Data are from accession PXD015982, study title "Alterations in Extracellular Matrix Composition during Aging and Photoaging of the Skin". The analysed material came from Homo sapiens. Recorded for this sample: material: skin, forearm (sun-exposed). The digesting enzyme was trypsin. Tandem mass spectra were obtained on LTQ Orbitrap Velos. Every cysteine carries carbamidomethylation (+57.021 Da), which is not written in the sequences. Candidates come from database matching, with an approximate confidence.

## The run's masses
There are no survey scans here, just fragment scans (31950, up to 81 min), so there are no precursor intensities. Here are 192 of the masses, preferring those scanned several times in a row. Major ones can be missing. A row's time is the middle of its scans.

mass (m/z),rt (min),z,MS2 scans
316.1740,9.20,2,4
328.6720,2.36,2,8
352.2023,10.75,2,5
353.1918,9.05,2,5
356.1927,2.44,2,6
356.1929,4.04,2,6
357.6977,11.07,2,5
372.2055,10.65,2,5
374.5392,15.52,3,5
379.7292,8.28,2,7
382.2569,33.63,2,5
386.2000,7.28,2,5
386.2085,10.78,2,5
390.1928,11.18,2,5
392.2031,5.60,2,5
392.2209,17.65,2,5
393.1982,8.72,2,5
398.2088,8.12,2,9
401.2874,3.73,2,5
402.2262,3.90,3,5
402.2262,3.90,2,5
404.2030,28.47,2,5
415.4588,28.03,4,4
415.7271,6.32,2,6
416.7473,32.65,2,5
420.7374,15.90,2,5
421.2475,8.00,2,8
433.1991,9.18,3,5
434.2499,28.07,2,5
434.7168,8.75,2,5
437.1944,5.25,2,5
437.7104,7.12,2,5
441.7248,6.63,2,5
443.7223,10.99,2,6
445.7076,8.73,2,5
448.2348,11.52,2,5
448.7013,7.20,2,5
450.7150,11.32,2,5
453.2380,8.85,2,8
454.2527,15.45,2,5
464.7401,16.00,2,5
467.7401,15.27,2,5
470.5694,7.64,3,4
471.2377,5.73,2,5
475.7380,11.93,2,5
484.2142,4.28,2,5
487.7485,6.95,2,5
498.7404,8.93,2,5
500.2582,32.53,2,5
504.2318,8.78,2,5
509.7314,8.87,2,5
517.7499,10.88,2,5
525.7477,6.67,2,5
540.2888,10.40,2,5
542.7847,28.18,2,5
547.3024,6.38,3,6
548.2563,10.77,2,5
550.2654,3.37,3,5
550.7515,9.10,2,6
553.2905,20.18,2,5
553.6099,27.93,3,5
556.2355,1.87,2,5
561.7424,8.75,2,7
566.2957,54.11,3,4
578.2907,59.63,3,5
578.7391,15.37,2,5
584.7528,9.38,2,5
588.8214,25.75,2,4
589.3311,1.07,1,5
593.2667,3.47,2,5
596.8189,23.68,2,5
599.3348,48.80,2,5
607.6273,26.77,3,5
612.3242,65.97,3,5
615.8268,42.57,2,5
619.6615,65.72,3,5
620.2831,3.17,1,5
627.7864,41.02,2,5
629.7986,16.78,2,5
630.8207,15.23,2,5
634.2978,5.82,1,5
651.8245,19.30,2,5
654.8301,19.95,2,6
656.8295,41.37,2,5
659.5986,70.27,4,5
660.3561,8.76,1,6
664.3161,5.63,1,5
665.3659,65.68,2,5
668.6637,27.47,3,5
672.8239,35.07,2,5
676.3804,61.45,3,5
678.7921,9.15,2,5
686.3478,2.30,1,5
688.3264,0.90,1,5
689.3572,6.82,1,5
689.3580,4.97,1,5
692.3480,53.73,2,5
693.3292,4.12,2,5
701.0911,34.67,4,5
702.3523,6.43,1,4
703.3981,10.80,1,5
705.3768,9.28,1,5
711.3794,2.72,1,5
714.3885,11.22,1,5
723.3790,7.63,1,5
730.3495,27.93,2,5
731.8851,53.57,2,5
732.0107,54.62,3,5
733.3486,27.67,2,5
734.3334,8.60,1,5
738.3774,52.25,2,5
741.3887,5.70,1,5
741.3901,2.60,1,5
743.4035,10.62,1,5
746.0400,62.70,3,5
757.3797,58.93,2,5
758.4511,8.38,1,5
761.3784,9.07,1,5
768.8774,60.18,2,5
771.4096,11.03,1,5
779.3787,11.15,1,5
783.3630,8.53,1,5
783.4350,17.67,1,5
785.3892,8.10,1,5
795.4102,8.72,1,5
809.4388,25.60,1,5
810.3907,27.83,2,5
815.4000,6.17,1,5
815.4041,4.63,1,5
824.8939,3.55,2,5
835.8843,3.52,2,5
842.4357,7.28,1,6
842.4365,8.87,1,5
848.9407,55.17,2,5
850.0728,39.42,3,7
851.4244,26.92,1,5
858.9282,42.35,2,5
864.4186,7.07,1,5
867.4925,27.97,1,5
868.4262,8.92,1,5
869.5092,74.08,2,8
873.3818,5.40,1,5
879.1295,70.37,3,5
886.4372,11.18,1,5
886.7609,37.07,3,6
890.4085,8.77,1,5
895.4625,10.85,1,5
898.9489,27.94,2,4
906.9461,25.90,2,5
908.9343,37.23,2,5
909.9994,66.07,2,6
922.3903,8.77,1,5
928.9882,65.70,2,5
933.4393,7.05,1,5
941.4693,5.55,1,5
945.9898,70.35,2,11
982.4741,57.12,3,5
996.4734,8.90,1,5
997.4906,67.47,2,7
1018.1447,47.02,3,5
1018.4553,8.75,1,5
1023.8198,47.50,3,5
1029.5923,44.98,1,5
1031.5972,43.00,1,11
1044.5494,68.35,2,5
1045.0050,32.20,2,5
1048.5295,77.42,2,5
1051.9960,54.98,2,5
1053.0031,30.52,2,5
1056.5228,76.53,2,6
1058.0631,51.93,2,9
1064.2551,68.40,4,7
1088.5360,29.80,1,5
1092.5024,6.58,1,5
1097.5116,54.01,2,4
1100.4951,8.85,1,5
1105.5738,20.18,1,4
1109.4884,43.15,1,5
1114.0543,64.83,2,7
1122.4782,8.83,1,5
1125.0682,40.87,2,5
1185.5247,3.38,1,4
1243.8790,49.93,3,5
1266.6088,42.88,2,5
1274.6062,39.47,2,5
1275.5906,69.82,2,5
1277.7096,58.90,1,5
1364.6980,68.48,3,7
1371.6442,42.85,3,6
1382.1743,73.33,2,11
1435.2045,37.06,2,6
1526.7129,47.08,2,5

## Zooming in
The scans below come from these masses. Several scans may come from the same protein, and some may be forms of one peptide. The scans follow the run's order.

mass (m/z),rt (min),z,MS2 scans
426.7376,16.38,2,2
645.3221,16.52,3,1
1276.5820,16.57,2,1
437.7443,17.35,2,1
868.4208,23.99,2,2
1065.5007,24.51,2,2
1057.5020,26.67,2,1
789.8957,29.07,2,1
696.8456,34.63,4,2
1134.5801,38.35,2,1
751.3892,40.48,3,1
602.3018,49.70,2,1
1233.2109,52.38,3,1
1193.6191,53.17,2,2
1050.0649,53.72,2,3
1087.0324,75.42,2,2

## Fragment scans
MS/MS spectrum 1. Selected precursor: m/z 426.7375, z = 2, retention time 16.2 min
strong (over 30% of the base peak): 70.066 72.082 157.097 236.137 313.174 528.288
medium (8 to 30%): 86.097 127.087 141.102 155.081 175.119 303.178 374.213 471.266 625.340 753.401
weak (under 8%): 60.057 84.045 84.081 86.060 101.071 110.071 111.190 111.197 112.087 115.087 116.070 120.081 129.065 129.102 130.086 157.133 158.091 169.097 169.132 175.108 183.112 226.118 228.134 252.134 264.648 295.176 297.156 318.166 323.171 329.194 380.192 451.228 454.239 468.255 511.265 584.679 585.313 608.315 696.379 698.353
Assignment: VGAPGPAGAR, confident
Fragment matches:
70.07 imm(P)
72.08 imm(V)
101.07 internal-GA-CO
112.09 imm(R-NH3)
127.09 internal-PG-CO
129.07 internal-GA
129.10 a2
141.10 internal-AP-CO
155.08 internal-PG
157.10 b2
158.09 y1-NH3
169.10 internal-AP
175.12 y1
226.12 internal-GAP
228.13 b3
236.14 y5(2+)
252.13 internal-PGP
264.65 y6(2+)
297.16 internal-PAGA
303.18 y3
313.17 y7(2+)
323.17 internal-APGP
374.21 y4
380.19 internal-PGPAG
451.23 internal-PGPAGA
454.24 y5-NH3
471.27 y5
511.27 y6-NH3
528.29 y6
608.32 y7-NH3
625.34 y7
696.38 y8
753.40 y9

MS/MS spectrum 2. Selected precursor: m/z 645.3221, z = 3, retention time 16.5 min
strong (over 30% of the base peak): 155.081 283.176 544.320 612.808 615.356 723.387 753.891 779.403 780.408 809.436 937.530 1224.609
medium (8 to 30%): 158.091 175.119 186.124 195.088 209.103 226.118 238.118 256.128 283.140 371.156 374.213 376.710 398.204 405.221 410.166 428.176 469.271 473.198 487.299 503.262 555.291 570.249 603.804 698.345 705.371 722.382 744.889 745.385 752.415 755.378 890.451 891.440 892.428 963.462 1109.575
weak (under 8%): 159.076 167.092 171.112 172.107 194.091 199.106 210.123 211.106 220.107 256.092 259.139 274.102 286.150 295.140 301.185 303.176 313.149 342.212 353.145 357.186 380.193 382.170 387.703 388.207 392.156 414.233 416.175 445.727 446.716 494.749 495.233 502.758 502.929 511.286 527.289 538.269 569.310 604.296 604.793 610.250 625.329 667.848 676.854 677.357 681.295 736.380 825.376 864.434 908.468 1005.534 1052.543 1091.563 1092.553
Assignment: GPTGDPGKN(+0.98)GDKGHAGLAGAR, confident
Fragment matches:
155.08 b2
158.09 y1-NH3
159.08 internal-TG
167.09 internal-GH-CO
171.11 internal-GL
175.12 y1
186.12 internal-GK
195.09 internal-GH
199.11 internal-PT
209.10 internal-HA
238.12 b3-H2O
256.09 internal-TGD-H2O
256.13 b3
274.10 internal-TGD
283.18 internal-PGK
286.15 y3-NH3
295.14 b4-H2O
303.18 y3
313.15 b4
357.19 y4-NH3
371.16 internal-PTGD
374.21 y4
376.71 y8(2+)
398.20 internal-DPGK
405.22 y9(2+)
410.17 b5-H2O
416.18 internal-KN(+0.98)GD
428.18 b5
469.27 y10(2+)
487.30 y5
527.29 y6-NH3
544.32 y6
555.29 y12(2+)
570.25 internal-PGKN(+0.98)GD
603.80 y13-H2O(2+)
604.30 y13-NH3(2+)
604.79 y13-NH3(2+) 13C
612.81 y13(2+)
615.36 y7
667.85 y14-H2O(2+)
676.85 y14(2+)
677.36 y14(2+) 13C
705.37 y15(2+)
744.89 y16-H2O(2+)
745.39 y16-NH3(2+)
752.42 y8
753.89 y16(2+)
809.44 y9
825.38 b9
937.53 y10
1091.56 y12-H2O
1092.55 y12-NH3
1109.58 y12
1224.61 y13

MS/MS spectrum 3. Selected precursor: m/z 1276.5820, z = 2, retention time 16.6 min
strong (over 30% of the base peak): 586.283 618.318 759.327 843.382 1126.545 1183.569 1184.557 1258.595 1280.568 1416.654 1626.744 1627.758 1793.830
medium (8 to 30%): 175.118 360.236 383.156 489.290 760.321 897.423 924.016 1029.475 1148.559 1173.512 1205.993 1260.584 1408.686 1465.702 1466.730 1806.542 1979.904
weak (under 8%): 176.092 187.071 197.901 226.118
Assignment: GESGNKGEP(+15.99)GSAGPQGPP(+15.99)GPSGEEGKR, doubtful
Fragment matches:
175.12 y1
187.07 b2
226.12 internal-AGP
360.24 y3
618.32 y5
759.33 b8
897.42 y19(2+)
1126.55 y11
1183.57 y12
1408.69 y14
1465.70 y15
1793.83 y19
1979.90 y21

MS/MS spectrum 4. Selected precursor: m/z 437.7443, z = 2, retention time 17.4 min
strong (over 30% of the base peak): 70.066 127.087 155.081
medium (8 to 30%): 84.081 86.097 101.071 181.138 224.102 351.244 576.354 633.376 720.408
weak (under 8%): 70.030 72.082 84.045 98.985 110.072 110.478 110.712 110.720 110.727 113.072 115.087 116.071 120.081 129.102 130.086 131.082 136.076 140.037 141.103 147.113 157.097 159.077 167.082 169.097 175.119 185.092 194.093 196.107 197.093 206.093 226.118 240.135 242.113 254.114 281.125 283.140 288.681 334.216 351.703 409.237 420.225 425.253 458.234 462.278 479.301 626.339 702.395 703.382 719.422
Assignment: GPSGPQGIR(+6.02), confident
Fragment matches:
70.07 imm(P)
84.05 imm(Q-NH3)
86.10 imm(L/I)
101.07 imm(Q)
127.09 a2
155.08 b2
157.10 internal-PS-CO
167.08 internal-PS-H2O
181.14 y1
185.09 internal-PS
224.10 b3-H2O
226.12 internal-PQ
242.11 b3
281.13 b4-H2O
283.14 internal-GPQ
288.68 y5(2+)
334.22 y3-NH3
351.24 y3
351.70 y7-H2O(2+)
409.24 y8(2+)
462.28 y4-NH3
479.30 y4
576.35 y5
633.38 y6
702.40 y7-H2O
703.38 y7-NH3
720.41 y7

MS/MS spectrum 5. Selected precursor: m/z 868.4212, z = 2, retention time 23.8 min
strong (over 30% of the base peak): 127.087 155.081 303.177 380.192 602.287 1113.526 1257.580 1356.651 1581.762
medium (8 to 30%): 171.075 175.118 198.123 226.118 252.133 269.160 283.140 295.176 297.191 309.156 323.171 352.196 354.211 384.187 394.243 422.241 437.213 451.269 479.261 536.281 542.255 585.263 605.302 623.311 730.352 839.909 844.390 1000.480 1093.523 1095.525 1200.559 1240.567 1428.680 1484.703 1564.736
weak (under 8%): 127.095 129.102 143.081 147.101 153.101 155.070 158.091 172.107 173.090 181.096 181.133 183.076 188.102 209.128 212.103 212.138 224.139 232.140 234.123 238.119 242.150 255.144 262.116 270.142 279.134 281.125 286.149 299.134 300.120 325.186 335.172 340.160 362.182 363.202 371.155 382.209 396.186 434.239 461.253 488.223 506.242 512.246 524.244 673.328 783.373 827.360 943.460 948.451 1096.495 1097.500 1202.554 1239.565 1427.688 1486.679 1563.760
Assignment: GPPGAVGSP(+15.99)GVNGAP(+15.99)GEAGR, leaning
Fragment matches:
127.09 a2
143.08 internal-P(+15.99)G-CO
155.08 b2
158.09 y1-NH3
171.08 internal-P(+15.99)G
175.12 y1
224.14 a3
226.12 internal-PGA
232.14 y2
234.12 b3-H2O
252.13 b3
270.14 internal-P(+15.99)GV
286.15 y3-NH3
299.13 internal-GAP(+15.99)G
300.12 internal-P(+15.99)GE
303.18 y3
309.16 b4
323.17 internal-PPGA
325.19 internal-PGAV
352.20 a5
362.18 b5-H2O
371.16 internal-AP(+15.99)GE
380.19 b5
382.21 internal-PGAVG
384.19 internal-P(+15.99)GVN
422.24 internal-PPGAV
451.27 a6
461.25 b6-H2O
479.26 b6
512.25 internal-P(+15.99)GVNGA
536.28 b7
585.26 y6-NH3
602.29 y6
605.30 b8-H2O
623.31 b8
673.33 y7
730.35 y8
827.36 y9-NH3
839.91 y19(2+)
844.39 y9
943.46 y10
1000.48 y11
1095.53 y12-H2O
1096.50 y12-NH3
1113.53 y12
1200.56 y13
1239.57 y14-H2O
1257.58 y14
1356.65 y15
1427.69 y16
1428.68 y16 13C
1484.70 y17
1486.68 b18-H2O
1563.76 y18-H2O
1564.74 y18-NH3
1581.76 y18

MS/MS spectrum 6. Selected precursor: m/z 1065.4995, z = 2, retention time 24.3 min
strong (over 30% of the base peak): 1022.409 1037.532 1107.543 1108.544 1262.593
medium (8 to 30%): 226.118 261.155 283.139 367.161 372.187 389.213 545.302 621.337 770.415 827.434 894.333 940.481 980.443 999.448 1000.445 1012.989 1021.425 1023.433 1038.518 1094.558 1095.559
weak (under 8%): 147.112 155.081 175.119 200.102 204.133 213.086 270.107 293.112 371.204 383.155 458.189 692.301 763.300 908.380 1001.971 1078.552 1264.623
Assignment: GAPGPDGNNGAQGPP(+15.99)GPQGVQGGK, leaning
Fragment matches:
147.11 y1
204.13 y2
226.12 b3
261.16 y3
270.11 internal-GPD
283.14 b4
367.16 internal-PGPD
371.20 y4-H2O
372.19 y4-NH3
389.21 y4
545.30 y6
763.30 b9-NH3
770.42 y8
827.43 y9
908.38 b11
940.48 y10
1037.53 y11
1094.56 y12
1095.56 y12 13C

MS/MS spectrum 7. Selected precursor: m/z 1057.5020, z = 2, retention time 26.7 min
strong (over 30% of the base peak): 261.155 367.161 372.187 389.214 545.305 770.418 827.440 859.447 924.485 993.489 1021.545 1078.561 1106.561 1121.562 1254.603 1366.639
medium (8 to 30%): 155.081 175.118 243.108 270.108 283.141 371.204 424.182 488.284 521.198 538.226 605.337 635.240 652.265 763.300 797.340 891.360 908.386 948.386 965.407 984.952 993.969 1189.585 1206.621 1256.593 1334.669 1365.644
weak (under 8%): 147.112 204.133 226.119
Assignment: GAPGPDGNNGAQGPPGPQGVQGGK, confident
Fragment matches:
147.11 y1
155.08 internal-PG
204.13 y2
226.12 b3
243.11 internal-NGA
261.16 y3
270.11 internal-GPD
283.14 b4
367.16 internal-PGPD
371.20 y4-H2O
372.19 y4-NH3
389.21 y4
424.18 internal-PGPDG
488.28 y5
538.23 internal-PGPDGN
545.31 y6
763.30 b9-NH3
770.42 y8
827.44 y9
891.36 b11-NH3
908.39 b11
924.49 y10
984.95 y22-NH3(2+)
993.49 y22(2+)
1021.55 y11
1078.56 y12
1189.59 y13-NH3
1206.62 y13
1334.67 y15

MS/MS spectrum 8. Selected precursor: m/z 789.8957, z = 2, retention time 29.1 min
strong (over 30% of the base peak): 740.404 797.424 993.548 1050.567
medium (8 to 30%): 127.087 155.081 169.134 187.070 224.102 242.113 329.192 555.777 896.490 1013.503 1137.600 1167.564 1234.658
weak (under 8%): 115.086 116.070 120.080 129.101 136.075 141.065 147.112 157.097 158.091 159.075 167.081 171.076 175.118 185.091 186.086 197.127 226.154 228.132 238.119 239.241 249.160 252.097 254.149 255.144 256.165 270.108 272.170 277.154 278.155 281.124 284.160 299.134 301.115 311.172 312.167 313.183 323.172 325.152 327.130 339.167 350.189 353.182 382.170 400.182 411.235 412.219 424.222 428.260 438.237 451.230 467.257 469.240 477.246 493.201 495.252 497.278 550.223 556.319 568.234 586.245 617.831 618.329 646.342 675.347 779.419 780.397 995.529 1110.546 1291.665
Assignment: GETGPSGPVGP(+15.99)AGAVGPR, leaning
Fragment matches:
127.09 internal-GP-CO
129.10 internal-VG-CO
155.08 internal-GP
157.10 internal-VG
158.09 y1-NH3
159.08 a2
167.08 internal-PS-H2O
169.13 internal-PV-CO
171.08 internal-GP(+15.99)
175.12 y1
185.09 internal-PS
187.07 b2
197.13 internal-PV
224.10 internal-GPS-H2O
228.13 internal-GAV
242.11 internal-GPS
254.15 internal-GPV
255.14 y2-NH3
270.11 b3-H2O
272.17 y2
299.13 internal-GPSG
311.17 internal-GPVG
312.17 y3-NH3
327.13 b4-H2O
329.19 y3
339.17 internal-PSGP
411.24 y4-NH3
412.22 internal-P(+15.99)AGAV
428.26 y4
438.24 internal-PSGPV
469.24 internal-P(+15.99)AGAVG
495.25 internal-PSGPVG
497.28 y11(2+)
556.32 y6
568.23 b7-H2O
586.25 b7
617.83 y14(2+)
646.34 y15(2+)
740.40 y8
780.40 y9-NH3
797.42 y9
896.49 y10
993.55 y11
1050.57 y12
1137.60 y13
1234.66 y14
1291.67 y15

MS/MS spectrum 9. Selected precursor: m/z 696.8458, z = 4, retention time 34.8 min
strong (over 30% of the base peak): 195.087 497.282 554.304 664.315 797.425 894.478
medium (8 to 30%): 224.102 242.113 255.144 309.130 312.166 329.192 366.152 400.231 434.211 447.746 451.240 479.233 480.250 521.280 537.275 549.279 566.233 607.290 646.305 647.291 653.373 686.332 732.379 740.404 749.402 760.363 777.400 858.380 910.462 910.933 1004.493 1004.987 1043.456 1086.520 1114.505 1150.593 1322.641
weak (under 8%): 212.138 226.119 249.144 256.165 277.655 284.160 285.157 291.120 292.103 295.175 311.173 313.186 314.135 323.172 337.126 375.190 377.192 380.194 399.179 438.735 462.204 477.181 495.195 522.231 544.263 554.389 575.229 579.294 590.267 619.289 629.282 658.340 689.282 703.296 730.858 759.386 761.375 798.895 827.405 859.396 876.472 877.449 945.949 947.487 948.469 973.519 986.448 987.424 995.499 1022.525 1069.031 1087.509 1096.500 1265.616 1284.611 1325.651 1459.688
Assignment: GHNGLQGLP(+15.99)GIAGHHGDQGAPGSVGPAGPR, leaning
Fragment matches:
195.09 b2
224.10 internal-PGS-H2O
226.12 internal-GAP
242.11 internal-PGS
249.14 y5(2+)
255.14 y2-NH3
277.66 y6(2+)
284.16 internal-GLP(+15.99)
285.16 internal-NGL
291.12 b3-H2O
292.10 b3-NH3
309.13 b3
312.17 y3-NH3
323.17 internal-PAGP
329.19 y3
366.15 b4
380.19 b8-H2O(2+)
400.23 y4
438.74 y10-H2O(2+)
447.75 y10(2+)
451.24 a5
462.20 b5-NH3
479.23 b5
480.25 y5-NH3
497.28 y5
537.28 y6-NH3
549.28 internal-P(+15.99)GIAGH
554.30 y6
590.27 b6-NH3
607.29 b6
646.31 b7-H2O
647.29 b7-NH3
653.37 y7
664.32 b7
740.40 y8
749.40 a8
759.39 b8-H2O
760.36 b8-NH3
777.40 b8
797.43 y9
798.90 y17(2+)
827.41 y18(2+)
876.47 y10-H2O
877.45 y10-NH3
894.48 y10
910.46 y20-H2O(2+)
910.93 y20-NH3(2+)
945.95 b20(2+)
995.50 y22-H2O(2+)
1004.49 y22(2+)
1004.99 y22(2+) 13C
1022.53 y12
1150.59 y13
1265.62 y14
1322.64 y15
1325.65 b14
1459.69 y16

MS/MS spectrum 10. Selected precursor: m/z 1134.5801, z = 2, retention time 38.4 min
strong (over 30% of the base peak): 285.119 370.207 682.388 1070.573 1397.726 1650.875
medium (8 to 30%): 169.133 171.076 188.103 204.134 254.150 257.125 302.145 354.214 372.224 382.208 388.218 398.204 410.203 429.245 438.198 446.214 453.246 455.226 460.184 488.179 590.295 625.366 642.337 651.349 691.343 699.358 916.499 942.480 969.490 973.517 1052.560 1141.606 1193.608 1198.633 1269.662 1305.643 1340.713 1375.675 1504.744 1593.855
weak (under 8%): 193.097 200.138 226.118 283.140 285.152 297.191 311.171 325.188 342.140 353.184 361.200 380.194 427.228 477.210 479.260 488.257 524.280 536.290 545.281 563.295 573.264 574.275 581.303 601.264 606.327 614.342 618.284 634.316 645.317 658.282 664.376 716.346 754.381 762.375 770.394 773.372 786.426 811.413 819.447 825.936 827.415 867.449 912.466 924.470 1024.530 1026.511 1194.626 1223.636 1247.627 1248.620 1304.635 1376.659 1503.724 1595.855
Assignment: GYP(+15.99)GNIGPVGAAGAPGPHGPVGPAGK, leaning
Fragment matches:
171.08 internal-P(+15.99)G
193.10 a2
204.13 y2
226.12 internal-GAP
254.15 internal-GPV
257.13 internal-GAAG
283.14 internal-GAPG
285.12 internal-P(+15.99)GN
311.17 internal-GPVG
325.19 internal-PVGA
354.21 y4-H2O
372.22 y4
382.21 internal-NIGP
398.20 internal-P(+15.99)GNI
429.25 y5
446.21 internal-PGPHG
453.25 internal-PVGAAG
455.23 internal-P(+15.99)GNIG
479.26 internal-PVGPAG
488.18 b5-NH3
488.26 internal-PHGPV
545.28 internal-PHGPVG
590.30 a6
601.26 b6-NH3
618.28 b6
625.37 y7
658.28 b7-NH3
682.39 y8
699.36 y17(2+)
819.45 y9
825.94 y20(2+)
916.50 y10
973.52 y11
1024.53 y24(2+)
1070.57 y12
1141.61 y13
1198.63 y14
1269.66 y15
1340.71 y16
1397.73 y17
1593.86 y19
1650.88 y20

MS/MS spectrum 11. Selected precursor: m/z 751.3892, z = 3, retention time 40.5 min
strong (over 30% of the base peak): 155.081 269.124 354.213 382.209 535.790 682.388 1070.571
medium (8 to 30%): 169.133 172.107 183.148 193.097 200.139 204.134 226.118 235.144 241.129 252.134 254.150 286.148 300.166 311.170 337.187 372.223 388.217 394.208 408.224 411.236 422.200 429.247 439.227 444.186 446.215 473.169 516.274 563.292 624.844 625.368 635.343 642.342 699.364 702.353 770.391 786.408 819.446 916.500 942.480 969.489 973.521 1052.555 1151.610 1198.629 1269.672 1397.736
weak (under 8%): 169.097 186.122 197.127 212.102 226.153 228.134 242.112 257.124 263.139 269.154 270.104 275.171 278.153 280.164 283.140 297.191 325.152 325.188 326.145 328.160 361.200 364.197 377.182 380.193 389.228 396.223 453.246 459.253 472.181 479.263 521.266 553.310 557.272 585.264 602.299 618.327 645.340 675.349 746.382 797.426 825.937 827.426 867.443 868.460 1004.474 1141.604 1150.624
Assignment: GYPGNIGPVGAAGAPGPHGPVGPAGK, confident
Fragment matches:
186.12 y2-H2O
193.10 a2
204.13 y2
226.12 internal-GAP
228.13 internal-VGA
252.13 internal-PGP
254.15 internal-GPV
257.12 internal-GAAG
269.12 internal-PGN
275.17 y3
283.14 internal-GAPG
311.17 internal-GPVG
325.19 internal-PVGA
354.21 y4-H2O
372.22 y4
382.21 internal-PGNI
396.22 internal-PVGAA
429.25 y5
439.23 internal-PGNIG
446.22 internal-PGPHG
453.25 internal-PVGAAG
472.18 b5-NH3
479.26 internal-PVGPAG
535.79 y12(2+)
585.26 b6-NH3
602.30 b6
625.37 y7
635.34 y15(2+)
682.39 y8
699.36 y17(2+)
797.43 y19(2+)
819.45 y9
825.94 y20(2+)
916.50 y10
973.52 y11
1070.57 y12
1141.60 y13
1198.63 y14
1269.67 y15
1397.74 y17

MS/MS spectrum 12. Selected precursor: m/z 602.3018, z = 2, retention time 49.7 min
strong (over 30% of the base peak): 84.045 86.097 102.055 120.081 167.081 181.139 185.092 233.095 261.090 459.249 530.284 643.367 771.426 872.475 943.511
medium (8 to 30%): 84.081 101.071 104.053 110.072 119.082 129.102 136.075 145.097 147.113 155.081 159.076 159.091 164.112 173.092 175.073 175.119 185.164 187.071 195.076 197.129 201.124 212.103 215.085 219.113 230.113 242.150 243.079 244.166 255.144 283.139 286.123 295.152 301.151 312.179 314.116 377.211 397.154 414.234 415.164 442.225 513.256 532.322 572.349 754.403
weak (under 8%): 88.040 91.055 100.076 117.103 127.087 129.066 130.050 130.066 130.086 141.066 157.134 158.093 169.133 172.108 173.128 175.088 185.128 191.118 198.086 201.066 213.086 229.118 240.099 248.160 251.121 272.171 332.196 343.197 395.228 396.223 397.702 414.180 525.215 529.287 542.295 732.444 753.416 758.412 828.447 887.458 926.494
Assignment: EMATQLAFMR(+6.02), confident
Fragment matches:
84.05 imm(E-H2O)
86.10 imm(L/I)
101.07 imm(Q)
102.06 a1
104.05 imm(M)
120.08 imm(F)
145.10 internal-AT-CO
155.08 internal-AT-H2O
157.13 internal-LA-CO
164.11 y1-NH3
173.09 internal-AT
181.14 y1
185.13 internal-LA
191.12 internal-AF-CO
212.10 internal-TQ-H2O
219.11 internal-AF
230.11 internal-TQ
233.10 a2
242.15 internal-QL
243.08 b2-H2O
261.09 b2
283.14 internal-ATQ-H2O
295.15 y2-NH3
301.15 internal-ATQ
312.18 y2
314.12 b3-H2O
332.20 internal-LAF
343.20 internal-TQL
414.23 internal-ATQL
415.16 b4-H2O
442.23 y3-NH3
459.25 y3
513.26 y4-NH3
530.28 y4
643.37 y5
754.40 y6-NH3
771.43 y6
872.48 y7
943.51 y8

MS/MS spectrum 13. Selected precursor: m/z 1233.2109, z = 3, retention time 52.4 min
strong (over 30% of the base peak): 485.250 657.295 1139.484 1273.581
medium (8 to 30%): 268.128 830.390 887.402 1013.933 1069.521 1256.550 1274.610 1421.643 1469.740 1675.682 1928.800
Assignment: none found

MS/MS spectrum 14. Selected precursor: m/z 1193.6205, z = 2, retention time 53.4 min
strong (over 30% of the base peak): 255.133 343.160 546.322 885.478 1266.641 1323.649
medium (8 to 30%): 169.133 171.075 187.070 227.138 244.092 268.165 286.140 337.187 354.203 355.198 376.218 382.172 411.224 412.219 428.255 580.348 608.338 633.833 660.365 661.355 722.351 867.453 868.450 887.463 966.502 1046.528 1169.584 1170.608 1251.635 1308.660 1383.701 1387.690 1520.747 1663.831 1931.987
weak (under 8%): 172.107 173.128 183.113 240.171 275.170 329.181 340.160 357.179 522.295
Assignment: GEVGLPGLSGPVGPP(+15.99)GNPGANGLTGAK, leaning
Fragment matches:
171.08 internal-P(+15.99)G
187.07 b2
268.17 internal-GLP
275.17 y3
286.14 b3
329.18 internal-GLTG
340.16 internal-NPGA
343.16 b4
355.20 internal-PGLS
376.22 y4
382.17 internal-PP(+15.99)GN
412.22 internal-PGLSG
546.32 y6
660.37 y7
867.45 b10
868.45 y10-NH3
885.48 y10
1169.58 y13
1266.64 y14
1323.65 y15
1663.83 y19

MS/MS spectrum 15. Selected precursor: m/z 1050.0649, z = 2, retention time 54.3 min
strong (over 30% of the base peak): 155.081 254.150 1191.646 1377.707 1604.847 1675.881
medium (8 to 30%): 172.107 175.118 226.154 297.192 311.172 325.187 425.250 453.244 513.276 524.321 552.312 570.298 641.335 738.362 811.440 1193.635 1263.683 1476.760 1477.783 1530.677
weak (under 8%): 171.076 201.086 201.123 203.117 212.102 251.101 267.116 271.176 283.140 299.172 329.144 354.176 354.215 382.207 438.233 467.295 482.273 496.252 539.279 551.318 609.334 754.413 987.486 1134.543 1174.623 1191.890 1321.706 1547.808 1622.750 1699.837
Assignment: GLPGVAGAVGEP(+15.99)GPLGIAGPP(+15.99)GAR, leaning
Fragment matches:
155.08 internal-PG
171.08 internal-P(+15.99)G
175.12 y1
254.15 internal-PGV
297.19 a4
299.17 internal-VAGA
325.19 b4
382.21 internal-PGVAG
438.23 internal-P(+15.99)GPLG
453.24 internal-PGVAGA
496.25 y5-NH3
513.28 y5
524.32 a7
551.32 internal-P(+15.99)GPLGI
552.31 b7
570.30 y6
641.34 y7
754.41 y8
811.44 y9
1174.62 y13-NH3
1191.65 y13
1377.71 y15
1476.76 y16
1547.81 y17
1604.85 y18
1675.88 y19

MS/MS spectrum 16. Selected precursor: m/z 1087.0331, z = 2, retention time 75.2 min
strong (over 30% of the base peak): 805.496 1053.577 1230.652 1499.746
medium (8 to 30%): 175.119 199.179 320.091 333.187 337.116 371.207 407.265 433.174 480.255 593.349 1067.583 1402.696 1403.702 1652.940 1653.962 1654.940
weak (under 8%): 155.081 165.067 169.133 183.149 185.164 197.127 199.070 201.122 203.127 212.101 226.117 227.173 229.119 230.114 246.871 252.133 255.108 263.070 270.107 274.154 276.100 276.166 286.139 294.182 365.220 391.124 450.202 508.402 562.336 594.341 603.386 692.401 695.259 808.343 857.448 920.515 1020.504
Assignment: ILGDM(+15.99)QPGDYFDLVLFGTR, confident
Fragment matches:
155.08 internal-PG
175.12 y1
199.18 a2
201.12 internal-DL-CO
226.12 internal-QP
227.17 b2
229.12 internal-DL
263.07 internal-DM(+15.99)
270.11 internal-PGD
276.10 internal-M(+15.99)Q
276.17 y2
286.14 internal-LGD
320.09 internal-GDM(+15.99)
333.19 y3
391.12 internal-DM(+15.99)Q
433.17 internal-LGDM(+15.99)
480.26 y4
593.35 y5
692.40 y6
805.50 y7
920.52 y8
1067.58 y9
1230.65 y10
1402.70 y12
1403.70 y12 13C
1499.75 y13

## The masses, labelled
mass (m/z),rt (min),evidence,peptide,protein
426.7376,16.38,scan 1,VGAPGPAGAR,COL1A2
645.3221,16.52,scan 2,GPTGDPGKN(+0.98)GDKGHAGLAGAR,COL1A2
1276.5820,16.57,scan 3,GESGNKGEP(+15.99)GSAGPQGPP(+15.99)GPSGEEGKR (only a guess),"COL1A2, if the peptide is right"
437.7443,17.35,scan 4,GPSGPQGIR(+6.02),COL1A2
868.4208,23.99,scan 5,GPPGAVGSP(+15.99)GVNGAP(+15.99)GEAGR (uncertain),"COL1A2, if the peptide is right"
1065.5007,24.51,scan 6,GAPGPDGNNGAQGPP(+15.99)GPQGVQGGK (uncertain),"COL1A2, if the peptide is right"
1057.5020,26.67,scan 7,GAPGPDGNNGAQGPPGPQGVQGGK,COL1A2
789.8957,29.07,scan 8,GETGPSGPVGP(+15.99)AGAVGPR (uncertain),"COL1A2, if the peptide is right"
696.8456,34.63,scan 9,GHNGLQGLP(+15.99)GIAGHHGDQGAPGSVGPAGPR (uncertain),"COL1A2, if the peptide is right"
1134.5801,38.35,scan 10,GYP(+15.99)GNIGPVGAAGAPGPHGPVGPAGK (uncertain),"COL1A2, if the peptide is right"
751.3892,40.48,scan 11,GYPGNIGPVGAAGAPGPHGPVGPAGK,COL1A2
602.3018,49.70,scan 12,EMATQLAFMR(+6.02),COL1A2
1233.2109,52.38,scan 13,unknown,-
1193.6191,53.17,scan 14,GEVGLPGLSGPVGPP(+15.99)GNPGANGLTGAK (uncertain),"COL1A2, if the peptide is right"
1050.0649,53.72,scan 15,GLPGVAGAVGEP(+15.99)GPLGIAGPP(+15.99)GAR (uncertain),"COL1A2, if the peptide is right"
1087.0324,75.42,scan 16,ILGDM(+15.99)QPGDYFDLVLFGTR,ITIH1

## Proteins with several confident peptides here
- Scans 1, 2, 4, 7, 11 and 12: 6 peptides of Collagen alpha-2(I) chain (COL1A2, P08123). These scans cover residues 225-234, 499-543, 949-974, 997-1005 and 1249-1258 of its 1366 residues. Scans 3, 5, 6, 8, 9, 10, 14 and 15 may belong here too.